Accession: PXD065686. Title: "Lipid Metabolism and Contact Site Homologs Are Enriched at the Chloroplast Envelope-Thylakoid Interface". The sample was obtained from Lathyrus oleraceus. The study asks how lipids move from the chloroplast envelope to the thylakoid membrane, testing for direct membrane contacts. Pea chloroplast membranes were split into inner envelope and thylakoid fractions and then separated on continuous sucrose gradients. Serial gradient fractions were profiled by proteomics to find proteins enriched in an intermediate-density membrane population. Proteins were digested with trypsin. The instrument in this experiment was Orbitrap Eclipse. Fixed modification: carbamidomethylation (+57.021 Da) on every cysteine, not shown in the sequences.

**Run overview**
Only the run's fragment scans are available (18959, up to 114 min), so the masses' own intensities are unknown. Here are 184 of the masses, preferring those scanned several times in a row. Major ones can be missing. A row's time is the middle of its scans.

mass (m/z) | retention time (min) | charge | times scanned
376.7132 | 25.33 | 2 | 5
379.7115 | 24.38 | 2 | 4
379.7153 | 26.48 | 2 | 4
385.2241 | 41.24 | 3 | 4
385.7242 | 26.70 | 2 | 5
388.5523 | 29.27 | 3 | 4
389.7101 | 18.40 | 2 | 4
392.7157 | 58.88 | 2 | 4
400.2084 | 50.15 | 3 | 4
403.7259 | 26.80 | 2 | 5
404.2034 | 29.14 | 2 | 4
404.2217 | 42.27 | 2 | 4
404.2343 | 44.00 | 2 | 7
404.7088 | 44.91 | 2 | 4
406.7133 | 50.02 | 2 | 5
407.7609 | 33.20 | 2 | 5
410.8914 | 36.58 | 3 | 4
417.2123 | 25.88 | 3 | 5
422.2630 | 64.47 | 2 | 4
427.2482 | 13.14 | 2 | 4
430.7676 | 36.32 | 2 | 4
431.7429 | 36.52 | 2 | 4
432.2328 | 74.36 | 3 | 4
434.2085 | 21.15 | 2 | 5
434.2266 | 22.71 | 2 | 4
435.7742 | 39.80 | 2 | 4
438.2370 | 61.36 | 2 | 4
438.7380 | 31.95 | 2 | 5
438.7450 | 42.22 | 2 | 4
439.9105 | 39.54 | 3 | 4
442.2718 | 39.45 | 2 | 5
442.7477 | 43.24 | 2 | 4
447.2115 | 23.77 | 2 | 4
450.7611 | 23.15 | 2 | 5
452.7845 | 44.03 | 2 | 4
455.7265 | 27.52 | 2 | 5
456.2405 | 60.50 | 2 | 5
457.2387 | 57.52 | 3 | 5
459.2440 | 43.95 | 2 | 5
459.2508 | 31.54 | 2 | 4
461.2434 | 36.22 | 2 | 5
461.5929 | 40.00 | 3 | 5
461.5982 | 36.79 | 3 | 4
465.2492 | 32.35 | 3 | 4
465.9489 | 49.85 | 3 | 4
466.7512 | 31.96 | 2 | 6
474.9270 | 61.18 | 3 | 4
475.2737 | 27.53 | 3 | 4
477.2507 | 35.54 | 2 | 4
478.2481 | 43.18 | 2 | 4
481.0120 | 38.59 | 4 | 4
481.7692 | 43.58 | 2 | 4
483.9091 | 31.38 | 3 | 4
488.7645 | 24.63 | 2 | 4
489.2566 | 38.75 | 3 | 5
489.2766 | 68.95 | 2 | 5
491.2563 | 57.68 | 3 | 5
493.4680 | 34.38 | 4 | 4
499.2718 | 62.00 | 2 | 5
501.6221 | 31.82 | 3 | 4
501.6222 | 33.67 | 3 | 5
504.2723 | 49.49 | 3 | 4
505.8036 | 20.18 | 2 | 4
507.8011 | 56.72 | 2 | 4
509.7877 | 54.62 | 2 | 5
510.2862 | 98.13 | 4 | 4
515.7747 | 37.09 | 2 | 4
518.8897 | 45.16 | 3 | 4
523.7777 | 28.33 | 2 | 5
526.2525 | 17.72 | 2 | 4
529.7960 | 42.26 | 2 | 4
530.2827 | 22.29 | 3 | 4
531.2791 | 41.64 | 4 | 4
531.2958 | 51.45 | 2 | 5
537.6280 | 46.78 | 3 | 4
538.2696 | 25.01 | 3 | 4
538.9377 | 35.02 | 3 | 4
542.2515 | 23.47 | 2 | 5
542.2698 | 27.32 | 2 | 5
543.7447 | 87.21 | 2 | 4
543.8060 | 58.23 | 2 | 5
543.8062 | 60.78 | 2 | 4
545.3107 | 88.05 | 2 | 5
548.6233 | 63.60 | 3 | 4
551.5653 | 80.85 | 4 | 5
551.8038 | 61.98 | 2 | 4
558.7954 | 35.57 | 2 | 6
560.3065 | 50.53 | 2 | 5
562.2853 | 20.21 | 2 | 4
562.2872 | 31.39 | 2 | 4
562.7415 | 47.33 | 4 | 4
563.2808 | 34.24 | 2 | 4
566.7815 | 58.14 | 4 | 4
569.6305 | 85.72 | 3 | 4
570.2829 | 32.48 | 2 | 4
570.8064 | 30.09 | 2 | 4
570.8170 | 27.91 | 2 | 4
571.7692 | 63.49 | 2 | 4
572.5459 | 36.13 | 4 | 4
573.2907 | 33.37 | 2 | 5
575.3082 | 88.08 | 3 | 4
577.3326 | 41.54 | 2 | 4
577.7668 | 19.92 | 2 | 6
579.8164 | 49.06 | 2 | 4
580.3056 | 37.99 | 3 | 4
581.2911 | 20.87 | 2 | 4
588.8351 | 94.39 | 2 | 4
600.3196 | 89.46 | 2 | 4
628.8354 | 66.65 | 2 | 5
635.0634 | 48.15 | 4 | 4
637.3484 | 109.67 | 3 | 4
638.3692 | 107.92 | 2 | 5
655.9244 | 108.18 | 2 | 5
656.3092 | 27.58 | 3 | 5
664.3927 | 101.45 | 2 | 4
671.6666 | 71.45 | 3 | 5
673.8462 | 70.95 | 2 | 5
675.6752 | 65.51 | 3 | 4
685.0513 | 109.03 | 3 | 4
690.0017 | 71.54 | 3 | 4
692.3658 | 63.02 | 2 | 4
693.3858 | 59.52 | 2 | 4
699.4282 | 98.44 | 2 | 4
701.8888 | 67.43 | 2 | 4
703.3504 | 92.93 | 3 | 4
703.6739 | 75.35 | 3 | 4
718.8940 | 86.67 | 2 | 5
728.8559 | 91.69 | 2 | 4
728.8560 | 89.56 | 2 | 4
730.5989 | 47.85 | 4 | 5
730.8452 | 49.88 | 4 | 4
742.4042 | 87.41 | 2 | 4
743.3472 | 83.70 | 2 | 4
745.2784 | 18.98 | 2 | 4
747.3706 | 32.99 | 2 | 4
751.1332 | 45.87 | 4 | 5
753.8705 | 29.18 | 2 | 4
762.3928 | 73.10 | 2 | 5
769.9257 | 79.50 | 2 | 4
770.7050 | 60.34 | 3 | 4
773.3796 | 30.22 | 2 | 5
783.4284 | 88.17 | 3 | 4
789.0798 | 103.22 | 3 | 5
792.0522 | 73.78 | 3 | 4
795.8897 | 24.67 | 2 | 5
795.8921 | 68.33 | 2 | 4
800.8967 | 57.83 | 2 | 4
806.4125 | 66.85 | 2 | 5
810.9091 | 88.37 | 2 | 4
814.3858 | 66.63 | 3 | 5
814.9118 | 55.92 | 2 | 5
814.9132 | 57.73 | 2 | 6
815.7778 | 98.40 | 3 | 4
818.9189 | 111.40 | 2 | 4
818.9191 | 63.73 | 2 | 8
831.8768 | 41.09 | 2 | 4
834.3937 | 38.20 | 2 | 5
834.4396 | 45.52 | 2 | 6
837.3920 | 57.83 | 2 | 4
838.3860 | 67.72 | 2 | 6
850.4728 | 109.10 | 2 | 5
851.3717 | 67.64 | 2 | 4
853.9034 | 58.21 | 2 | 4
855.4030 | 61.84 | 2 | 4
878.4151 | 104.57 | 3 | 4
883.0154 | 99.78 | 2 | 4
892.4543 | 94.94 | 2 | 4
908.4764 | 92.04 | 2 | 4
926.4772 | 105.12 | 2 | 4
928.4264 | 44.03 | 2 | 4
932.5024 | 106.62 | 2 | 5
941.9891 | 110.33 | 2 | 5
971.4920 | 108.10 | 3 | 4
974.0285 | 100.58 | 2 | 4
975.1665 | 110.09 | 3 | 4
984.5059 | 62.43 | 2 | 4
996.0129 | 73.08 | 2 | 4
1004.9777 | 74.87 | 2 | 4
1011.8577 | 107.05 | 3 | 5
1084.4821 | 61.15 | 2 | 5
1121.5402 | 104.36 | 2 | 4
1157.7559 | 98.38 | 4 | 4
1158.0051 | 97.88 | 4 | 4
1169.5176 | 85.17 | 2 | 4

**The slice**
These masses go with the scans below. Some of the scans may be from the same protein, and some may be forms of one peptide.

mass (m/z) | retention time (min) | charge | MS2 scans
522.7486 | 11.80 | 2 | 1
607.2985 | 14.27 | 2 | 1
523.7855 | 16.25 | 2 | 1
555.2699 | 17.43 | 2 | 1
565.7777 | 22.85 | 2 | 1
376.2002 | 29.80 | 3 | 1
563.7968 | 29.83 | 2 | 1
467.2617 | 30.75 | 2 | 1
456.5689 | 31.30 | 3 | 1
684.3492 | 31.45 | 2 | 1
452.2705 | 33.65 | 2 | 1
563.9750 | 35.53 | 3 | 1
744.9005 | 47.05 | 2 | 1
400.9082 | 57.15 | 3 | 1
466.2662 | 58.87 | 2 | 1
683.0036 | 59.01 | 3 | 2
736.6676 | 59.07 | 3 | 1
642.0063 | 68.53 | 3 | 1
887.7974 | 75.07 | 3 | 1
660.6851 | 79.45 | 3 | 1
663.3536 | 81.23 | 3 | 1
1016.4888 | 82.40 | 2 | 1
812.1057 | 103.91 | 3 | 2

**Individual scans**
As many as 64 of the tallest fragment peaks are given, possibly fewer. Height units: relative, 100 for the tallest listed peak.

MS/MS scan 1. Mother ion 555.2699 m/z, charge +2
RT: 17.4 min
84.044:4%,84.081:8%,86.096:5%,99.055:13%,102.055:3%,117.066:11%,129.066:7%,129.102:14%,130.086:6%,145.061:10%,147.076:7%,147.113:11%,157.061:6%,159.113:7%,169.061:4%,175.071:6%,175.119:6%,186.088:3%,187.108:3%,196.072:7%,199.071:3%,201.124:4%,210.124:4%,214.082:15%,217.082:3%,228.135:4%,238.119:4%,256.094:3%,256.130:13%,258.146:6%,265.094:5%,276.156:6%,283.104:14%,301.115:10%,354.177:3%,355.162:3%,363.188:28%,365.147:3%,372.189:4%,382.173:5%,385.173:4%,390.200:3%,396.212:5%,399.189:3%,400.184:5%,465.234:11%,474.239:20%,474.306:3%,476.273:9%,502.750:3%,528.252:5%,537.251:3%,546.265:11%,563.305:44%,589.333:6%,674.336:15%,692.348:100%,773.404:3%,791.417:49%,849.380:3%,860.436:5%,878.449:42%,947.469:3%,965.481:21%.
Sequence: GSSSVESLSEK
Confidence in the match: confident, 99%
From: Ethanolamine-phosphate cytidylyltransferase (KIW84_033847, A0A9D4XZ43)
Fragment ions: {"imm(E-H2O)": 84.044, "imm(K-NH3)": 84.081, "imm(L/I)": 86.096, "imm(E)": 102.055, "a2+": 117.066, "y1-H2O+": 129.102, "y1-NH3+": 130.086, "b2+": 145.061, "int. SS-CO": 147.076, "y1+": 147.113, "int. SS-H2O": 157.061, "int. SV-CO": 159.113, "int. SS": 175.071, "int. SV": 187.108, "int. ES-H2O": 199.071, "int. SL": 201.124, "b3-H2O+": 214.082, "int. ES": 217.082, "y2-H2O+": 258.146, "y2+": 276.156, "b4-H2O+": 301.115, "y3+": 363.188, "y7++": 396.212, "b5-H2O+": 400.184, "y9-H2O++": 474.239, "y4+": 476.273, "precursor-H2O++": 546.265, "y5+": 563.305, "y6-H2O+": 674.336, "y6+": 692.348, "y7-H2O+": 773.404, "y7+": 791.417, "y8-H2O+": 860.436, "y8+": 878.449, "y9-H2O+": 947.469, "y9+": 965.481}

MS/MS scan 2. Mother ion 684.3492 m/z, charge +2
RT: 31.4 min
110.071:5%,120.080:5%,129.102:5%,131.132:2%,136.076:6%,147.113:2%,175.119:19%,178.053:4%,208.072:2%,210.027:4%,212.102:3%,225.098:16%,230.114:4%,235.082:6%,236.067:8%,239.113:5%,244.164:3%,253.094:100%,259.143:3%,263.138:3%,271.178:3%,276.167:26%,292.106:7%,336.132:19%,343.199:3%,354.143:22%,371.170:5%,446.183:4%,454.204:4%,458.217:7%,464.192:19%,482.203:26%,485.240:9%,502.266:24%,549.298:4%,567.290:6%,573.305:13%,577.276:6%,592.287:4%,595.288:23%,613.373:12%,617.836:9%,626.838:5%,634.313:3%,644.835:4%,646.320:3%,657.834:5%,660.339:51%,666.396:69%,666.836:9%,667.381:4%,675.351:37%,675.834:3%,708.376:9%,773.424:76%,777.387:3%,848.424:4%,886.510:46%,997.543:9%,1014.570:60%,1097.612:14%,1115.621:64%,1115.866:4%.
Sequence: DHTQILSAPETR
Confidence in the match: confident, 99%
From: mitochondrial processing peptidase (KIW84_034697, A0A9D4Y4M4)
Fragment ions: {"imm(H)": 110.071, "y1+": 175.119, "a2+": 225.098, "int. TQ": 230.114, "b2-H2O+": 235.082, "b2+": 253.094, "y2-NH3+": 259.143, "y2+": 276.167, "b3-H2O+": 336.132, "int. TQI": 343.199, "b3+": 354.143, "b4-H2O+": 464.192, "b4+": 482.203, "y4-NH3+": 485.240, "y4+": 502.266, "y10-H2O++": 549.298, "a5+": 567.290, "y5+": 573.305, "b5-H2O+": 577.276, "b5+": 595.288, "y11-H2O++": 617.836, "y11++": 626.838, "y6+": 660.339, "precursor-H2O++": 675.351, "precursor-NH3++": 675.834, "b6+": 708.376, "y7+": 773.424, "b7-H2O+": 777.387, "b8-H2O+": 848.424, "y8+": 886.510, "y9-NH3+": 997.543, "y9+": 1014.570, "y10-H2O+": 1097.612, "y10+": 1115.621}

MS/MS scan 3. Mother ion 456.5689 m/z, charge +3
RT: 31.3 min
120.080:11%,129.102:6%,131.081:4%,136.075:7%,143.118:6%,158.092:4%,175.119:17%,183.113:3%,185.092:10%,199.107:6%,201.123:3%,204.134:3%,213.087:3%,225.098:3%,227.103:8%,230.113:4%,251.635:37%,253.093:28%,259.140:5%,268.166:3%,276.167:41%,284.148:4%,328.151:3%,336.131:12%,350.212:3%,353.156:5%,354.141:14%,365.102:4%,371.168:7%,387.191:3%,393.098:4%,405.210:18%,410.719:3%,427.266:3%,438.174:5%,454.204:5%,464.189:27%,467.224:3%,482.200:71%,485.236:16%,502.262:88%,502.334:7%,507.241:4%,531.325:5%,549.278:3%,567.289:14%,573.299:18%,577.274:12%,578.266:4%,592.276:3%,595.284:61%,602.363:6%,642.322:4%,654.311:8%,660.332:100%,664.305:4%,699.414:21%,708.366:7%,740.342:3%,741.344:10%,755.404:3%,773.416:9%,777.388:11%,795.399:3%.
Same neutral mass as scan 2, in a different charge state and at about the same time. The peaks in common include scan 2's b5+, b6+, y1+, y2+, y4+, y5+, y6+ and y7+.
Sequence: DHTQILSAPETR
Confidence in the match: confident, 99%
From: mitochondrial processing peptidase (KIW84_034697, A0A9D4Y4M4)
Fragment ions: {"y1-NH3+": 158.092, "y1+": 175.119, "int. LS-H2O": 183.113, "int. PE-CO": 199.107, "int. LS": 201.123, "a2+": 225.098, "int. PE": 227.103, "int. TQ": 230.113, "y4++": 251.635, "b2+": 253.093, "y2-NH3+": 259.140, "y2+": 276.167, "int. PET": 328.151, "b3-H2O+": 336.131, "b3+": 354.141, "y3+": 405.210, "a4+": 454.204, "b4-H2O+": 464.189, "b4+": 482.200, "y4-NH3+": 485.236, "y4+": 502.262, "a5+": 567.289, "y5+": 573.299, "b5-H2O+": 577.274, "b5+": 595.284, "y6-H2O+": 642.322, "y6+": 660.332, "b6+": 708.366, "y7-H2O+": 755.404, "y7+": 773.416, "b7-H2O+": 777.388, "b7+": 795.399}

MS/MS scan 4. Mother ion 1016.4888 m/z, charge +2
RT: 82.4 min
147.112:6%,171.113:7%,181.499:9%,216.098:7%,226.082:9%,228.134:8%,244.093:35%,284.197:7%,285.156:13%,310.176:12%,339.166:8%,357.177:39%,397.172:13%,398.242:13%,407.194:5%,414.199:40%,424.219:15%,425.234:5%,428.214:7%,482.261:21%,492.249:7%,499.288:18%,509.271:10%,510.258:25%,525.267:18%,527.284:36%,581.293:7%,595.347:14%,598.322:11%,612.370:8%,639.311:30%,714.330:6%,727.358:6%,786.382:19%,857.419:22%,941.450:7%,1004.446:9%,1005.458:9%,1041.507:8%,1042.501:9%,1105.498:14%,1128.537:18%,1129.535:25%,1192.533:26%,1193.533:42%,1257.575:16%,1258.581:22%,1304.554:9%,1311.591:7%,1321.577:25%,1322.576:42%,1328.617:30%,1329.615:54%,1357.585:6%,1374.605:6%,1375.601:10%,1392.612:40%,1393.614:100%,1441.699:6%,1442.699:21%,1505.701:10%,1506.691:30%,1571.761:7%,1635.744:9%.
Sequence: IGINEIAESTM(+15.99)AFNTNYK
Confidence in the match: confident, 99%
From: mitochondrial processing peptidase (KIW84_034697, A0A9D4Y4M4)
Fragment ions: {"y1+": 147.112, "b2+": 171.113, "b3+": 284.197, "int. GIN": 285.156, "y2+": 310.176, "int. INE-H2O": 339.166, "int. INE": 357.177, "b4+": 398.242, "y3-NH3+": 407.194, "int. GINE": 414.199, "y3+": 424.219, "int. NEIA": 428.214, "a5+": 499.288, "b5-H2O+": 509.271, "b5-NH3+": 510.258, "y4+": 525.267, "b5+": 527.284, "y5+": 639.311, "y6+": 786.382, "y7+": 857.419, "y8+": 1004.446, "y8+ isotope": 1005.458, "y9-CH4SO+": 1041.507, "y9-CH4SO+ isotope": 1042.501, "y9+": 1105.498, "y10-CH4SO+": 1128.537, "y10-CH4SO+ isotope": 1129.535, "y10+": 1192.533, "y11-CH4SO+": 1257.575, "y11-CH4SO+ isotope": 1258.581, "y11-NH3+": 1304.554, "y11+": 1321.577, "y12-CH4SO+": 1328.617, "y12-H2O+": 1374.605, "y12-NH3+": 1375.601, "y12+": 1392.612, "y13-CH4SO+": 1441.699, "y13+": 1505.701}

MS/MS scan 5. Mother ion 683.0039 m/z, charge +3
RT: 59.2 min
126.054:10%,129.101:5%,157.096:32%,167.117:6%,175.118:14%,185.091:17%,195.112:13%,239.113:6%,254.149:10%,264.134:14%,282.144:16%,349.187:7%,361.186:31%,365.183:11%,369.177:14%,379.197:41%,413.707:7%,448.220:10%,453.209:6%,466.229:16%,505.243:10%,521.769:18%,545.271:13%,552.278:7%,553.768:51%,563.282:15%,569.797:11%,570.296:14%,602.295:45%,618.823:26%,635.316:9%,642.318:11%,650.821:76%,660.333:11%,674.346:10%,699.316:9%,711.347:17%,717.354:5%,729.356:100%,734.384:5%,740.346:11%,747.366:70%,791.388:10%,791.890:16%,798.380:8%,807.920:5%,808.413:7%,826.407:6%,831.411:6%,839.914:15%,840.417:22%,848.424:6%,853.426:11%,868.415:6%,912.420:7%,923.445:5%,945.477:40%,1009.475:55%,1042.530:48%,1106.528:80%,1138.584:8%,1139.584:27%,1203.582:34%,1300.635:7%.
Sequence: SPPSPPPSPPPPNVM(+15.99)VYDR
Confidence in the match: fairly confident, 90%
Other candidates: PSPSPPPSPPPPNVM(+15.99)VYDR - doubtful, 10%
The peaks leave doubt about the order of one residue pair.
From: mitochondrial processing peptidase (KIW84_034697, A0A9D4Y4M4)
Fragment ions under the best match: {"a2+": 157.096, "int. PP-CO": 167.117, "y1+": 175.118, "b2+": 185.091, "int. PP": 195.112, "a3+": 254.149, "b3-H2O+": 264.134, "b3+": 282.144, "b4+": 369.177, "int. PPSP": 379.197, "b5-H2O+": 448.220, "y3+": 453.209, "b5+": 466.229, "y8++": 505.243, "y9-CH4SO++": 521.769, "b6-H2O+": 545.271, "y4+": 552.278, "y9++": 553.768, "b6+": 563.282, "y10-CH4SO++": 570.296, "y10++": 602.295, "y11-CH4SO++": 618.823, "y5-CH4SO+": 635.316, "b7-H2O+": 642.318, "y11++": 650.821, "b7+": 660.333, "y5+": 699.316, "b8-H2O+": 729.356, "y6-CH4SO+": 734.384, "b8+": 747.366, "y14++": 791.388, "y14++ isotope": 791.890, "y6+": 798.380, "y15-CH4SO++": 807.920, "b9-H2O+": 826.407, "y15-NH3++": 831.411, "y15++": 839.914, "y15++ isotope": 840.417, "y7-CH4SO+": 848.424, "y7+": 912.420, "y8-CH4SO+": 945.477, "y8+": 1009.475, "y9-CH4SO+": 1042.530, "y9+": 1106.528, "y10-CH4SO+": 1139.584, "y10+": 1203.582, "y11+": 1300.635}

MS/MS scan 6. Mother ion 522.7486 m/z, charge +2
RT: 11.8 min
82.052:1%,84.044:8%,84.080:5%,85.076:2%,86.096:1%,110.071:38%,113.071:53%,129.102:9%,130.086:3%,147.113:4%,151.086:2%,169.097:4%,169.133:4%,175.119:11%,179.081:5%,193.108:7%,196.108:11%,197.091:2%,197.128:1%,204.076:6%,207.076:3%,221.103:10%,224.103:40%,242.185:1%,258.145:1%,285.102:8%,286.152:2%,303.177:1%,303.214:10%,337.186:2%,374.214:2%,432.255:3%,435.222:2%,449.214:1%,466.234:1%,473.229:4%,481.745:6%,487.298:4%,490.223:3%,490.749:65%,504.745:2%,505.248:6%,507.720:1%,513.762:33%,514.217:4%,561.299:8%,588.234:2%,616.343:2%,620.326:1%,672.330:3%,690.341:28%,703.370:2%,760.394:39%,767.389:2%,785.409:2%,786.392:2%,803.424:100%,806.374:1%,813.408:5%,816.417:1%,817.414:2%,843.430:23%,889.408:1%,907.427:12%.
Sequence: HM(+15.99)GSELAQR
Confidence in the match: confident, 99%
From: mitochondrial processing peptidase (KIW84_034697, A0A9D4Y4M4)
Fragment ions: {"imm(E-H2O)": 84.044, "imm(L/I)": 86.096, "imm(H)": 110.071, "y1+": 175.119, "b2-CH4SO+": 221.103, "b2+": 285.102, "y2-NH3+": 286.152, "y2+": 303.177, "y3+": 374.214, "y4+": 487.298, "precursor-CH4SO++": 490.749, "y5+": 616.343, "y6+": 703.370, "y7+": 760.394, "b8-CH4SO+": 806.374, "y8-CH4SO+": 843.430, "y8+": 907.427}

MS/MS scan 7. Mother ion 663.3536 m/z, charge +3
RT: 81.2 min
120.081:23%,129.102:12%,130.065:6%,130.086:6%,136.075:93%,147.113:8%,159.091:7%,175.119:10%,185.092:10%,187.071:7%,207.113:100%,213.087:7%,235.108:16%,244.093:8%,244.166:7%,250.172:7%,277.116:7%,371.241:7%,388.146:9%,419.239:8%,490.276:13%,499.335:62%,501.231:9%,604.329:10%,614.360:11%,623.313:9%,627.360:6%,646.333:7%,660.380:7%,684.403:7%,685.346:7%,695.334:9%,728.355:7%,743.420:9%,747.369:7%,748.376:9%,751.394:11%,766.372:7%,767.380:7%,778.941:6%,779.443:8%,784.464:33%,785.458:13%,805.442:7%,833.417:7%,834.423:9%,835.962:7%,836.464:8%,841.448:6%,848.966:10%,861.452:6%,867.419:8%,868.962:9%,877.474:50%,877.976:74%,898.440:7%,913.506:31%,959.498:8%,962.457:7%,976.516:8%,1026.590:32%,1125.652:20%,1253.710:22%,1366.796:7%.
Sequence: AYGSDQIQVLEGLDPVRK
Confidence in the match: confident, 99%
From: DNA gyrase subunit B (KIW84_032669, A0A9D4XYK5)
Fragment ions: {"y1-H2O+": 129.102, "y1-NH3+": 130.086, "imm(Y)": 136.075, "y1+": 147.113, "int. DP-CO": 185.092, "int. EG": 187.071, "a2+": 207.113, "int. DP": 213.087, "b2+": 235.108, "int. DQ": 244.093, "y4++": 250.172, "int. GSDQ": 388.146, "y4+": 499.335, "y5+": 614.360, "y11++": 627.360, "y7+": 784.464, "y14++": 805.442, "y15++": 848.966, "y16-NH3++": 868.962, "y16++": 877.474, "y16++ isotope": 877.976, "y8+": 913.506, "b9+": 962.457, "y9+": 1026.590, "y10+": 1125.652, "y11+": 1253.710, "y12+": 1366.796}

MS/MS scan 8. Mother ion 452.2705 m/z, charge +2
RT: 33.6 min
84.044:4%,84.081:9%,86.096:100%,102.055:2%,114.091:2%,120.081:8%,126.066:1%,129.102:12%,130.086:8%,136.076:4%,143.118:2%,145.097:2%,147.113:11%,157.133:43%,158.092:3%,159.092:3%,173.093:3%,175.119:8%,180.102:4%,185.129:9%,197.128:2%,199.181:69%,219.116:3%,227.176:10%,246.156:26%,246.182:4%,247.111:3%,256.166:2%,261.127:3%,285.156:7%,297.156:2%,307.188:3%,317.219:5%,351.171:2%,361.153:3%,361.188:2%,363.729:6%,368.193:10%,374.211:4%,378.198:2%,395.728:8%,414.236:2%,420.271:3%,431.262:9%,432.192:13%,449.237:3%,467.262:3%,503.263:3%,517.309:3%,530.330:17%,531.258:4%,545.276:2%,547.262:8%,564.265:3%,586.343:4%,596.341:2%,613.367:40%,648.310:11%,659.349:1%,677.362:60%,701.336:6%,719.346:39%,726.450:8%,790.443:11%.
Sequence: LIM(+15.99)VNAVK
Confidence in the match: confident, 99%
From: Ethanolamine-phosphate cytidylyltransferase (KIW84_033847, A0A9D4XZ43)
Fragment ions: {"imm(K-NH3)": 84.081, "imm(L/I)": 86.096, "y1-H2O+": 129.102, "y1-NH3+": 130.086, "y1+": 147.113, "a2+": 199.181, "int. M(+15.99)V-CO": 219.116, "b2+": 227.176, "y2+": 246.182, "int. M(+15.99)V": 247.111, "int. IM(+15.99)": 261.127, "int. VNA": 285.156, "y3+": 317.219, "int. M(+15.99)VN": 361.153, "y7-CH4SO++": 363.729, "b3+": 374.211, "y7++": 395.728, "y4-NH3+": 414.236, "precursor-CH4SO++": 420.271, "y4+": 431.262, "int. M(+15.99)VNA": 432.192, "y5+": 530.330, "y6-CH4SO+": 613.367, "y6+": 677.362, "y7-CH4SO+": 726.450, "y7+": 790.443}
Likely interfering peptide: AIATWDAR, charge 2, m/z 452.24; its peaks: y1+ 175.119, b2+ 185.129, y2+ 246.156, b3+ 256.166, y4+ 547.262, y5+ 648.310, y6+ 719.346

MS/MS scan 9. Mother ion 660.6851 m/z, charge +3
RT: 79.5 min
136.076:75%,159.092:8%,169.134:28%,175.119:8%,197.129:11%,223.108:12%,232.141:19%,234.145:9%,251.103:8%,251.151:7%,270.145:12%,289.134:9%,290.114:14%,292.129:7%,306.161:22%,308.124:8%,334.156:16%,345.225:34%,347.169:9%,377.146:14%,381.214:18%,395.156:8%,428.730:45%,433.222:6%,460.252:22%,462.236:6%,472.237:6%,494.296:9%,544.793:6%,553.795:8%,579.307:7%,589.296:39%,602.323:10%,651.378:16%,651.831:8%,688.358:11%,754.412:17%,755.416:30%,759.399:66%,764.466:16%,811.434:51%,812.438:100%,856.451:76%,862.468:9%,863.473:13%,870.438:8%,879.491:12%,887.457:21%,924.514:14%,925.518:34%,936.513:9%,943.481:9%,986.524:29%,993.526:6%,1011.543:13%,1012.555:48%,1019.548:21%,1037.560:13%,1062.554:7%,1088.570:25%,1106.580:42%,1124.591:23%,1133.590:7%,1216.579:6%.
Sequence: SSLLLHIDGTSPVAEDIGR
Confidence in the match: confident, 98%
From: mitochondrial processing peptidase (KIW84_034697, A0A9D4Y4M4)
Fragment ions: {"int. PV-CO": 169.134, "y1+": 175.119, "int. PV": 197.129, "y2+": 232.141, "int. LH": 251.151, "b3-H2O+": 270.145, "y3+": 345.225, "y8++": 428.730, "y4+": 460.252, "b11-H2O++": 553.795, "y5+": 589.296, "b12-H2O++": 602.323, "b6+": 651.378, "y7+": 759.399, "b7+": 764.466, "y8+": 856.451, "b8+": 879.491, "b9+": 936.513, "y9+": 943.481, "b10-H2O+": 1019.548, "b10+": 1037.560, "b11-H2O+": 1106.580, "b11+": 1124.591, "y12+": 1216.579}

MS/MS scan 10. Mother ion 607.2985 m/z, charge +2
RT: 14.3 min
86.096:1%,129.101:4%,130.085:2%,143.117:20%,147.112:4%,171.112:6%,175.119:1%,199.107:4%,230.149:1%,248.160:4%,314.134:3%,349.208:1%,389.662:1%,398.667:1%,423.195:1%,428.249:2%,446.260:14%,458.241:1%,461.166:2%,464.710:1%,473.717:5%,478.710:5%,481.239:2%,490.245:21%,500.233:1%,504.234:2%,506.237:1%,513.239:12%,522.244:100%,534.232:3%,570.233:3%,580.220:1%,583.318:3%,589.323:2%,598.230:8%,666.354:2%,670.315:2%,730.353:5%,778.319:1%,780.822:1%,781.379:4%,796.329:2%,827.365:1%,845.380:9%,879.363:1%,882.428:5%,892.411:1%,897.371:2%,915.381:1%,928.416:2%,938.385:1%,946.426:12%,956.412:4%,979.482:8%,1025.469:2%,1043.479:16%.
Sequence: GIPTDM(+15.99)HPTTK
Confidence in the match: confident, 99%
From: DNA gyrase subunit B (KIW84_032669, A0A9D4XYK5)
Fragment ions: {"imm(L/I)": 86.096, "y1-H2O+": 129.101, "y1-NH3+": 130.085, "a2+": 143.117, "y1+": 147.112, "b2+": 171.112, "int. PT": 199.107, "y2-H2O+": 230.149, "y2+": 248.160, "int. PTD": 314.134, "y3+": 349.208, "y7++": 423.195, "y4-H2O+": 428.249, "y4+": 446.260, "int. PTDM(+15.99)": 461.166, "y8-H2O++": 464.710, "y8++": 473.717, "y9-CH4SO++": 490.245, "y9-H2O++": 513.239, "y9++": 522.244, "y5+": 583.318, "int. PTDM(+15.99)H": 598.230, "y6-CH4SO+": 666.354, "y6+": 730.353, "y7-CH4SO+": 781.379, "y7-H2O+": 827.365, "y7+": 845.380, "y8-CH4SO+": 882.428, "y8-H2O+": 928.416, "y8+": 946.426, "y9-CH4SO+": 979.482, "y9-H2O+": 1025.469, "y9+": 1043.479}

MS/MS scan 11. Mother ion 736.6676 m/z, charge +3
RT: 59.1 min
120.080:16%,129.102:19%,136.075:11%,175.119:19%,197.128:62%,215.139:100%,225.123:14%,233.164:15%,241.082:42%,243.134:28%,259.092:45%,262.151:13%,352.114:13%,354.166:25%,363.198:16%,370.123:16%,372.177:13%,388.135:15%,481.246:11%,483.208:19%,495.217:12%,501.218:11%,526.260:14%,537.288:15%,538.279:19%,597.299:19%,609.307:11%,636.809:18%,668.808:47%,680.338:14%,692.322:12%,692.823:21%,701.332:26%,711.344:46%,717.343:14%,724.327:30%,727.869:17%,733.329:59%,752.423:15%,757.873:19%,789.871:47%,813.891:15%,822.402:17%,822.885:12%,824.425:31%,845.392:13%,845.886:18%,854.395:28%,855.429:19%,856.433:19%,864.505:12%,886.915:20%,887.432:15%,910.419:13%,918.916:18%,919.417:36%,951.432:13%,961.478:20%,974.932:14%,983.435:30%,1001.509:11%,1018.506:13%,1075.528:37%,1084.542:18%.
Sequence: ELEEEIENM(+15.99)GGHLNAYTSR
Confidence in the match: confident, 99%
From: mitochondrial processing peptidase (KIW84_034697, A0A9D4Y4M4)
Fragment ions: {"imm(Y)": 136.075, "y1+": 175.119, "a2+": 215.139, "b2-H2O+": 225.123, "int. EE-H2O": 241.082, "b2+": 243.134, "int. EE": 259.092, "y2+": 262.151, "b3-H2O+": 354.166, "y3+": 363.198, "int. EEE-H2O": 370.123, "b3+": 372.177, "int. EEE": 388.135, "y8++": 481.246, "b4-H2O+": 483.208, "b4+": 501.218, "y4+": 526.260, "y5+": 597.299, "y12-CH4SO++": 636.809, "y12++": 668.808, "y13-CH4SO++": 701.332, "y6+": 711.344, "y13-H2O++": 724.327, "y13++": 733.329, "y14-CH4SO++": 757.873, "y14++": 789.871, "y7+": 824.425, "y15-H2O++": 845.392, "y15-NH3++": 845.886, "y15++": 854.395, "y16-CH4SO++": 886.915, "y16++": 918.916, "y16++ isotope": 919.417, "y17-CH4SO++": 951.432, "y8+": 961.478, "y17++": 983.435, "y9+": 1018.506, "y10+": 1075.528}

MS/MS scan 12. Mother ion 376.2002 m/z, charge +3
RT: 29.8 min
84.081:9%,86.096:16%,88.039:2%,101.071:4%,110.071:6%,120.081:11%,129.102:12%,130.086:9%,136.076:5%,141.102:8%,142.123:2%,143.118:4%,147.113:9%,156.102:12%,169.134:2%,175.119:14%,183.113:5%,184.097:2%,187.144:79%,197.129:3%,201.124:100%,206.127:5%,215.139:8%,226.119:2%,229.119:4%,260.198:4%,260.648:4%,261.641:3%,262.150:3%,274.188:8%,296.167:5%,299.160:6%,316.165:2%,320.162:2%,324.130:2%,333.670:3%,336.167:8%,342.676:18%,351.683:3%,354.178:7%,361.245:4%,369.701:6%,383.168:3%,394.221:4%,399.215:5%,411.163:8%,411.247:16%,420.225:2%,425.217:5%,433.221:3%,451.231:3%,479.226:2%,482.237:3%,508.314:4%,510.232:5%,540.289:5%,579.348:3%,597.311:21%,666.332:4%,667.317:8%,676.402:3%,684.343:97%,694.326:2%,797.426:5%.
Sequence: DITLSGEHVR
Confidence in the match: confident, 99%
From: DNA gyrase subunit B (KIW84_032669, A0A9D4XYK5)
Fragment ions: {"imm(L/I)": 86.096, "a1+": 88.039, "imm(H)": 110.071, "y1+": 175.119, "int. IT-CO": 187.144, "int. IT-H2O": 197.129, "a2+": 201.124, "y3++": 206.127, "int. IT": 215.139, "b2+": 229.119, "y4-H2O++": 261.641, "y2+": 274.188, "y5++": 299.160, "int. GEH": 324.130, "y6-H2O++": 333.670, "y6++": 342.676, "y3-NH3+": 394.221, "y7++": 399.215, "int. SGEH": 411.163, "y3+": 411.247, "y4+": 540.289, "y5+": 597.311, "y6-H2O+": 666.332, "y6-NH3+": 667.317, "y6+": 684.343, "y7+": 797.426}

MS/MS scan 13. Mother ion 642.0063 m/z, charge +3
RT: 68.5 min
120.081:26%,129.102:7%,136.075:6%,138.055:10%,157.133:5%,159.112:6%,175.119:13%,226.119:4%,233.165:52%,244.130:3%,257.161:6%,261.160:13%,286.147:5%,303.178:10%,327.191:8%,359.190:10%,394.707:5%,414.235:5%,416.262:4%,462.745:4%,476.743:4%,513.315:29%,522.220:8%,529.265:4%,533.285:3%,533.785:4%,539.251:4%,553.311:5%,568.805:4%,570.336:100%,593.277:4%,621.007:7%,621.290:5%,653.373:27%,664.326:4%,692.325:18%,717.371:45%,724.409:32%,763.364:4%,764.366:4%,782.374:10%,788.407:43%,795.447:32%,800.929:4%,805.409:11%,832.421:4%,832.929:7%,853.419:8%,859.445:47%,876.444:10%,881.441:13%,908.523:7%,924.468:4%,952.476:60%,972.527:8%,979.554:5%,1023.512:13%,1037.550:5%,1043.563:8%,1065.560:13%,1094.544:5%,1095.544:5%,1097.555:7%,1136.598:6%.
Sequence: FIYDKDVAIAAM(+15.99)GPIQR
Confidence in the match: confident, 99%
From: mitochondrial processing peptidase (KIW84_034697, A0A9D4Y4M4)
Fragment ions: {"imm(F)": 120.081, "imm(Y)": 136.075, "y1+": 175.119, "a2+": 233.165, "int. DK": 244.130, "y4++": 257.161, "b2+": 261.160, "y2+": 303.178, "y6-CH4SO++": 327.191, "y6++": 359.190, "y7++": 394.707, "int. KDVA": 414.235, "y3+": 416.262, "b8++": 476.743, "y4+": 513.315, "int. YDKD": 522.220, "b9++": 533.285, "b9++ isotope": 533.785, "b4+": 539.251, "y5-NH3+": 553.311, "b10++": 568.805, "y5+": 570.336, "y6-CH4SO+": 653.373, "y6+": 717.371, "y7-CH4SO+": 724.409, "b6-H2O+": 764.366, "b6+": 782.374, "y7+": 788.407, "y8-CH4SO+": 795.447, "y15++": 832.421, "y15++ isotope": 832.929, "y8+": 859.445, "b7+": 881.441, "b8+": 952.476, "y9+": 972.527, "y10+": 1043.563, "b9+": 1065.560, "b10+": 1136.598}

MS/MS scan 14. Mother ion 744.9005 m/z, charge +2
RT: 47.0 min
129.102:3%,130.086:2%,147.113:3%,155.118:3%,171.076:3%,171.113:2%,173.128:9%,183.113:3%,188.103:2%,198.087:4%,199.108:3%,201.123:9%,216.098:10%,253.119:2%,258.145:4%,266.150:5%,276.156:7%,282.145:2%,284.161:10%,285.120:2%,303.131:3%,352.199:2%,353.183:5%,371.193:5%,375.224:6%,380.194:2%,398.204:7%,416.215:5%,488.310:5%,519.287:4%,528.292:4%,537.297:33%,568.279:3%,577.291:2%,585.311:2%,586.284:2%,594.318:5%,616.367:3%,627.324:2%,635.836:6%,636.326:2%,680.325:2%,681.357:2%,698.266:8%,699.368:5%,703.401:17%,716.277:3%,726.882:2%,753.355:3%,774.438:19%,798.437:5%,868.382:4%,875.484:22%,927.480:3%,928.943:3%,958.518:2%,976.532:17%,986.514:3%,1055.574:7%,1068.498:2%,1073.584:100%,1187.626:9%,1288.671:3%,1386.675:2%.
Sequence: LSTNPTTASQLVEK
Confidence in the match: confident, 99%
From: mitochondrial processing peptidase (KIW84_034697, A0A9D4Y4M4)
Fragment ions: {"y1-H2O+": 129.102, "y1-NH3+": 130.086, "y1+": 147.113, "int. PT-CO": 171.113, "a2+": 173.128, "b2-H2O+": 183.113, "int. TN-CO": 188.103, "int. TN-H2O": 198.087, "int. PT": 199.108, "b2+": 201.123, "int. TN": 216.098, "y2-H2O+": 258.145, "y2+": 276.156, "b3-H2O+": 284.161, "int. STN-H2O": 285.120, "int. STN": 303.131, "int. PTTA": 371.193, "y3+": 375.224, "b4-H2O+": 398.204, "b4+": 416.215, "y4+": 488.310, "y10-H2O++": 528.292, "y10++": 537.297, "y11-H2O++": 585.311, "int. PTTASQ": 586.284, "y11++": 594.318, "y5+": 616.367, "y12-H2O++": 635.836, "y12-NH3++": 636.326, "y6+": 703.401, "y7+": 774.438, "y8+": 875.484, "y9-H2O+": 958.518, "y9+": 976.532, "y10-H2O+": 1055.574, "y10+": 1073.584, "y11+": 1187.626, "y12+": 1288.671}

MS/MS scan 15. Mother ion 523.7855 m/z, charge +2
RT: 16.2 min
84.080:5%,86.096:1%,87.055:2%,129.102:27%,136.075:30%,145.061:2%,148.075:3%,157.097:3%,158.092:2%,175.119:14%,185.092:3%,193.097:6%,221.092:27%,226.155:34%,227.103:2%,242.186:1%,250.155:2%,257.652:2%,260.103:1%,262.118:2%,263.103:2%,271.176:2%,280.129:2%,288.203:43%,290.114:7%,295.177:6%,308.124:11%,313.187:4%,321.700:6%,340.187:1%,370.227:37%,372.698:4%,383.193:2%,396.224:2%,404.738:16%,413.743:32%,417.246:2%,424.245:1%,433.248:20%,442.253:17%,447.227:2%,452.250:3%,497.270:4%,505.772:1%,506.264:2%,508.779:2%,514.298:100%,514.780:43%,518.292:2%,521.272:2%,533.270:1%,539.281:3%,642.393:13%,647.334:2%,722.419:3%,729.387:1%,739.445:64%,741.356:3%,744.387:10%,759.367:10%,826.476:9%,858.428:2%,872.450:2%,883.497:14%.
Sequence: YGSPKPEIR
Confidence in the match: confident, 99%
From: mitochondrial processing peptidase (KIW84_034697, A0A9D4Y4M4)
Fragment ions: {"imm(K-NH3)": 84.080, "imm(L/I)": 86.096, "imm(Y)": 136.075, "int. GS": 145.061, "int. SP-CO": 157.097, "y1-NH3+": 158.092, "y1+": 175.119, "int. SP": 185.092, "a2+": 193.097, "b2+": 221.092, "int. PK": 226.155, "int. PE": 227.103, "y4++": 257.652, "y2-NH3+": 271.176, "a3+": 280.129, "y2+": 288.203, "b3-H2O+": 290.114, "b3+": 308.124, "y5-NH3++": 313.187, "y5++": 321.700, "int. PEI": 340.187, "y6++": 370.227, "y7-H2O++": 404.738, "y7++": 413.743, "y3+": 417.246, "y8-H2O++": 433.248, "y8++": 442.253, "int. PKPE": 452.250, "y4-NH3+": 497.270, "y4+": 514.298, "precursor-H2O++": 514.780, "b5+": 533.270, "y5+": 642.393, "y6-NH3+": 722.419, "y6+": 739.445, "b7-H2O+": 741.356, "b7+": 759.367, "y7+": 826.476, "b8+": 872.450, "y8+": 883.497}

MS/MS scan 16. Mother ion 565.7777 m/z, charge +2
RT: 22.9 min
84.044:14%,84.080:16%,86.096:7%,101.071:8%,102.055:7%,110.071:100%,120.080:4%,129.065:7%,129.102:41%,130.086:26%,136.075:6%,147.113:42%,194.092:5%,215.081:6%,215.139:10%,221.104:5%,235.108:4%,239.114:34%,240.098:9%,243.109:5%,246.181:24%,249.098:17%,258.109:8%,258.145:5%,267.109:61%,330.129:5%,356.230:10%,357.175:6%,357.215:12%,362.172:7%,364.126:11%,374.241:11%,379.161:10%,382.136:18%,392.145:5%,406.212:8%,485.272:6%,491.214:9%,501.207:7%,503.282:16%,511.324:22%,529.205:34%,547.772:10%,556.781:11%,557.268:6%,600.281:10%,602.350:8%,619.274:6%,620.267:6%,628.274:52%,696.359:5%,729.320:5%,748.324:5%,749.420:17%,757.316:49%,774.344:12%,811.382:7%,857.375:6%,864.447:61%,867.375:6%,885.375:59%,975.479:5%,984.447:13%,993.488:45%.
Sequence: HEDFVEQVK
Confidence in the match: confident, 99%
From: mitochondrial processing peptidase (KIW84_034697, A0A9D4Y4M4)
Fragment ions: {"imm(E-H2O)": 84.044, "imm(K-NH3)": 84.080, "imm(Q)": 101.071, "imm(E)": 102.055, "imm(H)": 110.071, "imm(F)": 120.080, "y1-H2O+": 129.102, "y1-NH3+": 130.086, "y1+": 147.113, "a2+": 239.114, "int. EQ-H2O": 240.098, "y2+": 246.181, "b2-H2O+": 249.098, "int. EQ": 258.109, "b2+": 267.109, "y3-H2O+": 356.230, "int. VEQ": 357.175, "y3-NH3+": 357.215, "int. DFV": 362.172, "b3-H2O+": 364.126, "y3+": 374.241, "b6++": 379.161, "b3+": 382.136, "int. EDF": 392.145, "y4-H2O+": 485.272, "int. EDFV": 491.214, "a4+": 501.207, "y4+": 503.282, "b4+": 529.205, "precursor-NH3++": 557.268, "a5+": 600.281, "y5+": 602.350, "b5+": 628.274, "a6+": 729.320, "y6+": 749.420, "b6+": 757.316, "a7+": 857.375, "y7+": 864.447, "b7+": 885.375, "y8-H2O+": 975.479, "b8+": 984.447, "y8+": 993.488}

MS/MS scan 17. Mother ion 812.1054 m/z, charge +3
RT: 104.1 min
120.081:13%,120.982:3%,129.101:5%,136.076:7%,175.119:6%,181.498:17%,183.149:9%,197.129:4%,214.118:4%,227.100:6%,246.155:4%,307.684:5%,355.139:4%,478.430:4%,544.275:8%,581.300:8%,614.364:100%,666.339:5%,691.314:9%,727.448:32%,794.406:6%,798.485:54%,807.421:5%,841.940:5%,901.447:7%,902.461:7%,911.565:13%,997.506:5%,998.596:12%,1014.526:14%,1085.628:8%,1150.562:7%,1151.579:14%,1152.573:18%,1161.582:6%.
Sequence: VNSSGVM(+15.99)PIIFSTSSLALPGTLAR
Confidence in the match: confident, 99%
From: Preprotein translocase subunit SECY, chloroplastic (SECY, Q9XQU4)
Fragment ions: {"imm(F)": 120.081, "y1+": 175.119, "b2+": 214.118, "y2+": 246.155, "y6++": 307.684, "b6+": 544.275, "y6+": 614.364, "b7+": 691.314, "y7+": 727.448, "y8+": 798.485, "b9+": 901.447, "y9+": 911.565, "b10-NH3+": 997.506, "y10+": 998.596, "b10+": 1014.526, "y11+": 1085.628, "b11+": 1161.582}

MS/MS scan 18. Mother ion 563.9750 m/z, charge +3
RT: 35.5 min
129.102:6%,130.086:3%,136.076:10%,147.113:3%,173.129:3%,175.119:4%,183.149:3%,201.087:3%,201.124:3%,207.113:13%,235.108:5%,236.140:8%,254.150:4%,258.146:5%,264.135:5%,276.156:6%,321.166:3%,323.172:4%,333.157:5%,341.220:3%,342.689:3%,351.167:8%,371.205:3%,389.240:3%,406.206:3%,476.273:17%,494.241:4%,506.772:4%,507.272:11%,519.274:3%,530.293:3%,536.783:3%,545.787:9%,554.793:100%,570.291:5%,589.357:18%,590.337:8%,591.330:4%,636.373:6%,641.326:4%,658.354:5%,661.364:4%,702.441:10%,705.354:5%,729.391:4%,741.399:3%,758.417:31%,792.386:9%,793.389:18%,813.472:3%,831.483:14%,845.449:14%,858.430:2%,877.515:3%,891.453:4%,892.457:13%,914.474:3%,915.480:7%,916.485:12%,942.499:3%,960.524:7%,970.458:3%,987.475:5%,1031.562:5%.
Sequence: KKSDAQAEEIISIEK with an M+1 precursor
Confidence in the match: confident, 99%
From: Small ribosomal subunit protein bS20c (KIW84_044232, A0A9D5AVR1)
Fragment ions: {"b2++": 129.102, "y1-NH3+": 130.086, "y1+": 147.113, "y2-H2O+": 258.146, "y2+": 276.156, "b6-NH3++": 321.166, "y3+": 389.240, "y4+": 476.273, "b9++": 494.241, "b5+": 530.293, "y5+": 589.357, "b6-NH3+": 641.326, "b6+": 658.354, "y6+": 702.441, "b7+": 729.391, "y7-H2O+": 813.472, "y7+": 831.483, "b8+": 858.430, "y8+": 960.524, "b9+": 987.475, "y9+": 1031.562}

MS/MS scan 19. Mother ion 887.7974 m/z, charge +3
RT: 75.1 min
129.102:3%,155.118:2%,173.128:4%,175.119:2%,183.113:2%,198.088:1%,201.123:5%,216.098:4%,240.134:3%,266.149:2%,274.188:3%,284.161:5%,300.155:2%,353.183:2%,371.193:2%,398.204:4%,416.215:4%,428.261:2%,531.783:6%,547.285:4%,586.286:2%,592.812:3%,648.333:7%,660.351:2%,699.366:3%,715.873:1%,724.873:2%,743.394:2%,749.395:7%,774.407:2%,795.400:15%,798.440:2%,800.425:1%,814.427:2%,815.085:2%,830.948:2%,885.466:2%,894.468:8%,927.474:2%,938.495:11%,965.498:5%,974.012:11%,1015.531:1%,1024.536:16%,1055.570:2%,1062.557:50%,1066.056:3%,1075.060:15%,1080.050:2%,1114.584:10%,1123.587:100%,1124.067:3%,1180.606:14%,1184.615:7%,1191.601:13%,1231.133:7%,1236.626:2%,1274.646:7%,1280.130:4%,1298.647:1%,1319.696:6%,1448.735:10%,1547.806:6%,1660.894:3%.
Compared with scan 14, the neutral mass is about 1172.58 Da heavier. Shared peaks include that scan's b2+ and b4+. Shifted by that mass, divided by the ion's charge: that scan's y1+ to 1319.696 (y12+ here), y2+ to 1448.735 (y13+ here), y3+ to 1547.806 (y14+ here), y4+ to 1660.894 (y15+ here), y10++ to 1123.587 (y21++ here).
Sequence: LSTNPTTASQLVEKEPAVFTGSEVR
Confidence in the match: confident, 99%
From: mitochondrial processing peptidase (KIW84_034697, A0A9D4Y4M4)
Fragment ions: {"a2+": 173.128, "y1+": 175.119, "b2-H2O+": 183.113, "int. TN-H2O": 198.088, "b2+": 201.123, "int. TN": 216.098, "y2+": 274.188, "b3-H2O+": 284.161, "int. PTT": 300.155, "int. PTTA": 371.193, "y7++": 398.204, "b4+": 416.215, "y10++": 531.783, "y5+": 547.285, "int. PTTASQ": 586.286, "y6+": 648.333, "y12++": 660.351, "y13-H2O++": 715.873, "y13++": 724.873, "y14++": 774.407, "y7+": 795.400, "y15++": 830.948, "y8+": 894.468, "y17++": 938.495, "y9+": 965.498, "y18++": 974.012, "y19-H2O++": 1015.531, "y19++": 1024.536, "y10+": 1062.557, "y20-H2O++": 1066.056, "y20++": 1075.060, "b11+": 1114.584, "y21++": 1123.587, "y22++": 1180.606, "y11+": 1191.601, "y23++": 1231.133, "y24++": 1274.646, "y12+": 1319.696, "y13+": 1448.735, "y14+": 1547.806, "y15+": 1660.894}

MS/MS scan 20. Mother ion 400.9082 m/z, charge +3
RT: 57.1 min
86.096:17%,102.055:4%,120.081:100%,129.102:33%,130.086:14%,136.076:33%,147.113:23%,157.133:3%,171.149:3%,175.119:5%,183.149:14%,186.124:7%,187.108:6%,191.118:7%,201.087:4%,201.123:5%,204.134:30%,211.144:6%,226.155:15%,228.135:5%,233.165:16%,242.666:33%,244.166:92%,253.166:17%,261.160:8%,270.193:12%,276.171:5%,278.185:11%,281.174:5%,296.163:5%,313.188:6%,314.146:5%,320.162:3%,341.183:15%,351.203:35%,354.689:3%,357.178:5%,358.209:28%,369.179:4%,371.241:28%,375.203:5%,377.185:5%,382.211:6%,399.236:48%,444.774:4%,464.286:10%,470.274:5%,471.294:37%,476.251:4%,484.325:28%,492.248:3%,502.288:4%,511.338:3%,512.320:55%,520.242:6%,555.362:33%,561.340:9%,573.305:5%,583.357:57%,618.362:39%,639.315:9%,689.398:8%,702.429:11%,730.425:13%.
Sequence: IRELAFLNPK
Confidence in the match: confident, 99%
From: DNA gyrase subunit B (KIW84_032669, A0A9D4XYK5)
Fragment ions: {"imm(L/I)": 86.096, "imm(E)": 102.055, "imm(F)": 120.081, "y1-H2O+": 129.102, "y1-NH3+": 130.086, "y1+": 147.113, "b3-H2O++": 191.118, "y2-H2O+": 226.155, "int. LN": 228.135, "int. FL-CO": 233.165, "y2+": 244.166, "b2-NH3+": 253.166, "int. FL": 261.160, "b2+": 270.193, "y3-NH3+": 341.183, "y3+": 358.209, "a3+": 371.241, "int. FLN": 375.203, "b3-NH3+": 382.211, "b3+": 399.236, "b8-H2O++": 470.274, "y4+": 471.294, "a4+": 484.325, "b4+": 512.320, "a5+": 555.362, "b5+": 583.357, "y5+": 618.362, "y6+": 689.398, "a6+": 702.429, "b6+": 730.425}

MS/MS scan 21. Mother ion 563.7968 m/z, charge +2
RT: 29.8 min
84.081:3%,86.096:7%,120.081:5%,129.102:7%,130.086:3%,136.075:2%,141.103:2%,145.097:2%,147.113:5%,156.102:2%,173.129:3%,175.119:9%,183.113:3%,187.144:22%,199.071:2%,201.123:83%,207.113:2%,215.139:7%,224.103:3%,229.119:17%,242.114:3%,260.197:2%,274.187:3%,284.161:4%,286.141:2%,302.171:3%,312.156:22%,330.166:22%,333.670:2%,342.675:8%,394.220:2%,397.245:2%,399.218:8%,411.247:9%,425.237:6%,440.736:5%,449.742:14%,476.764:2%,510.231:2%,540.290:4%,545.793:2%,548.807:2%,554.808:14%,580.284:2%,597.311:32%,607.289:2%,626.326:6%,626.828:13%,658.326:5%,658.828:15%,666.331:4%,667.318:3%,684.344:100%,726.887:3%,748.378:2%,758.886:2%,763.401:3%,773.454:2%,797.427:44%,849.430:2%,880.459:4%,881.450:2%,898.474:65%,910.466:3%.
The same neutral mass as scan 12, in a different charge state and at about the same time. Recurring here: scan 12's y2+, y3+, y4+, y5+, y6+, y6++, y7+ and y7++.
Sequence: DITLSGEHVR
Confidence in the match: confident, 99%
From: DNA gyrase subunit B (KIW84_032669, A0A9D4XYK5)
Fragment ions: {"imm(L/I)": 86.096, "y1+": 175.119, "int. IT-CO": 187.144, "a2+": 201.123, "int. IT": 215.139, "b2+": 229.119, "y2+": 274.187, "a3+": 302.171, "b3-H2O+": 312.156, "b3+": 330.166, "y6-H2O++": 333.670, "y6++": 342.675, "y3-NH3+": 394.220, "y7++": 399.218, "y3+": 411.247, "b4-H2O+": 425.237, "y8-H2O++": 440.736, "y8++": 449.742, "y4+": 540.290, "y5-NH3+": 580.284, "y5+": 597.311, "y6-H2O+": 666.331, "y6-NH3+": 667.318, "y6+": 684.344, "y7+": 797.427, "y8-H2O+": 880.459, "y8-NH3+": 881.450, "y8+": 898.474}

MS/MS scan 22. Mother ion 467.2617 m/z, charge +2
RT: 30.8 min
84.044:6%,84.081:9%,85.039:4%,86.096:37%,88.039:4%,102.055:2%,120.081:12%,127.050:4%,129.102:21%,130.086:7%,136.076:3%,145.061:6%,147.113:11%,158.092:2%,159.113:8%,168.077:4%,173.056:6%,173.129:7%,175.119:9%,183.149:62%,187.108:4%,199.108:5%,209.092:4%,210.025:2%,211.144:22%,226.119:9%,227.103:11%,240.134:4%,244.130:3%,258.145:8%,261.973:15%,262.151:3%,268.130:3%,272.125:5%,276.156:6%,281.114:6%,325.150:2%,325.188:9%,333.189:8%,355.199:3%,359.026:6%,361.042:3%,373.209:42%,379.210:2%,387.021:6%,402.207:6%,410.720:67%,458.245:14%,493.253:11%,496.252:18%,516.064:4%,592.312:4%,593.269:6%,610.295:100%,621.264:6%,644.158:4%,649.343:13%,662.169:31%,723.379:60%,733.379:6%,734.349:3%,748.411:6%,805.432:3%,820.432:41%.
Sequence: IPINYASR
Confidence in the match: confident, 99%
From: Preprotein translocase subunit SECY, chloroplastic (SECY, Q9XQU4)
Fragment ions: {"imm(L/I)": 86.096, "imm(Y)": 136.076, "y1-NH3+": 158.092, "y1+": 175.119, "a2+": 183.149, "b2+": 211.144, "y2+": 262.151, "int. PIN": 325.188, "y3+": 333.189, "y7-NH3++": 402.207, "y7++": 410.720, "y4+": 496.252, "y5-NH3+": 593.269, "y5+": 610.295, "y6+": 723.379, "y7+": 820.432}

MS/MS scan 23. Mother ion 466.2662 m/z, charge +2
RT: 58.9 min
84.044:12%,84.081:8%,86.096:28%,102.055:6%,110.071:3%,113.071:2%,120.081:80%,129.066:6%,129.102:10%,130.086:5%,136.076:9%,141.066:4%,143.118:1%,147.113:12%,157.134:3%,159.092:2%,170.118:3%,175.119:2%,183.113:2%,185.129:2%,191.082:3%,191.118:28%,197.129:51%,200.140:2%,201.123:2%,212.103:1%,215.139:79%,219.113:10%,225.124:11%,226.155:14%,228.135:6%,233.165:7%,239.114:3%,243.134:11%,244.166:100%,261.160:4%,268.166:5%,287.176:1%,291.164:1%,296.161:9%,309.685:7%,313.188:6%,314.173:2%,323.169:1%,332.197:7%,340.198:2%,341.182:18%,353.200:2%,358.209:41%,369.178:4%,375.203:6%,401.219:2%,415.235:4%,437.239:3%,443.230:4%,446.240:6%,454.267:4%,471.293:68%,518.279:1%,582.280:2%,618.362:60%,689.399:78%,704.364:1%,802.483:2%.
Relative to scan 20, the neutral mass is about 269.18 Da lighter. The peaks in common include that scan's y1+, y2+, y3+, y4+, y5+ and y6+. Shifted by that mass: scan 20's b4+ to 243.134 (b2+ here), b5+ to 314.173 (b3+ here).
Sequence: ELAFLNPK
Confidence in the match: confident, 99%
From: DNA gyrase subunit B (KIW84_032669, A0A9D4XYK5)
Fragment ions: {"imm(E-H2O)": 84.044, "imm(K-NH3)": 84.081, "imm(L/I)": 86.096, "a1+": 102.055, "imm(F)": 120.081, "y1-H2O+": 129.102, "y1-NH3+": 130.086, "y1+": 147.113, "int. LA-CO": 157.134, "int. LA": 185.129, "int. AF-CO": 191.118, "int. LN-CO": 200.140, "int. NP": 212.103, "a2+": 215.139, "int. AF": 219.113, "b2-H2O+": 225.124, "y2-H2O+": 226.155, "int. LN": 228.135, "int. FL-CO": 233.165, "b2+": 243.134, "y2+": 244.166, "int. FL": 261.160, "b3-H2O+": 296.161, "y5++": 309.685, "b3+": 314.173, "int. LAF": 332.197, "y3-H2O+": 340.198, "y3-NH3+": 341.182, "y3+": 358.209, "int. FLN": 375.203, "b4-H2O+": 443.230, "int. AFLN": 446.240, "y4-NH3+": 454.267, "y4+": 471.293, "y5+": 618.362, "y6+": 689.399, "y7+": 802.483}

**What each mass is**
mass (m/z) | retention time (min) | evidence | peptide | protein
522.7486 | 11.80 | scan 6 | HM(+15.99)GSELAQR | mitochondrial processing peptidase (A0A9D4Y4M4)
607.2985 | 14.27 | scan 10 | GIPTDM(+15.99)HPTTK | DNA gyrase subunit B (A0A9D4XYK5)
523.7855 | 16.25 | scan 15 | YGSPKPEIR | mitochondrial processing peptidase (A0A9D4Y4M4)
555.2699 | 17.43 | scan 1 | GSSSVESLSEK | Ethanolamine-phosphate cytidylyltransferase (A0A9D4XZ43)
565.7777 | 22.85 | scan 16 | HEDFVEQVK | mitochondrial processing peptidase (A0A9D4Y4M4)
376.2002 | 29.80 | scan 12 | DITLSGEHVR | DNA gyrase subunit B (A0A9D4XYK5)
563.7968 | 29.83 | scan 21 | DITLSGEHVR | DNA gyrase subunit B (A0A9D4XYK5)
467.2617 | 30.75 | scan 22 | IPINYASR | SECY
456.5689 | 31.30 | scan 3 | DHTQILSAPETR | mitochondrial processing peptidase (A0A9D4Y4M4)
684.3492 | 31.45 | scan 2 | DHTQILSAPETR | mitochondrial processing peptidase (A0A9D4Y4M4)
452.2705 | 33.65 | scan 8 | LIM(+15.99)VNAVK | Ethanolamine-phosphate cytidylyltransferase (A0A9D4XZ43)
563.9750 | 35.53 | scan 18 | KKSDAQAEEIISIEK with an M+1 precursor | Small ribosomal subunit protein bS20c (A0A9D5AVR1)
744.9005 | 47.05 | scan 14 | LSTNPTTASQLVEK | mitochondrial processing peptidase (A0A9D4Y4M4)
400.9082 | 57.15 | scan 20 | IRELAFLNPK | DNA gyrase subunit B (A0A9D4XYK5)
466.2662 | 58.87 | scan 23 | ELAFLNPK | DNA gyrase subunit B (A0A9D4XYK5)
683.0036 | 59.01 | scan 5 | SPPSPPPSPPPPNVM(+15.99)VYDR | mitochondrial processing peptidase (A0A9D4Y4M4)
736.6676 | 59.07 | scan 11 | ELEEEIENM(+15.99)GGHLNAYTSR | mitochondrial processing peptidase (A0A9D4Y4M4)
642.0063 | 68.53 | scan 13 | FIYDKDVAIAAM(+15.99)GPIQR | mitochondrial processing peptidase (A0A9D4Y4M4)
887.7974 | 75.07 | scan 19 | LSTNPTTASQLVEKEPAVFTGSEVR | mitochondrial processing peptidase (A0A9D4Y4M4)
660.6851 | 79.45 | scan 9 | SSLLLHIDGTSPVAEDIGR | mitochondrial processing peptidase (A0A9D4Y4M4)
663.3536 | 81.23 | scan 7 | AYGSDQIQVLEGLDPVRK | DNA gyrase subunit B (A0A9D4XYK5)
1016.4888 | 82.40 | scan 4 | IGINEIAESTM(+15.99)AFNTNYK | mitochondrial processing peptidase (A0A9D4Y4M4)
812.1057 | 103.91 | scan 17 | VNSSGVM(+15.99)PIIFSTSSLALPGTLAR | SECY

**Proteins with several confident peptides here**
- Scans 1 and 8: 2 peptides of Ethanolamine-phosphate cytidylyltransferase (KIW84_033847, A0A9D4XZ43). These scans cover residues 2-12 and 109-116 of its 420 residues.
- Scans 2, 3, 4, 5, 6, 9, 11, 13, 14, 15, 16 and 19: 11 peptides of mitochondrial processing peptidase (KIW84_034697, A0A9D4Y4M4). These scans cover residues 39-57, 79-99, 159-177, 290-298, 304-328, 375-401, 449-467 and 500-516 of its 532 residues.
- Scans 7, 10, 12, 20, 21 and 23: 5 peptides of DNA gyrase subunit B (KIW84_032669, A0A9D4XYK5). These scans cover residues 91-108, 163-173, 283-292 and 403-412 of its 733 residues.
- Scans 17 and 22: 2 peptides of Preprotein translocase subunit SECY, chloroplastic (SECY, Q9XQU4). These scans cover residues 333-340 and 358-381 of its 527 residues.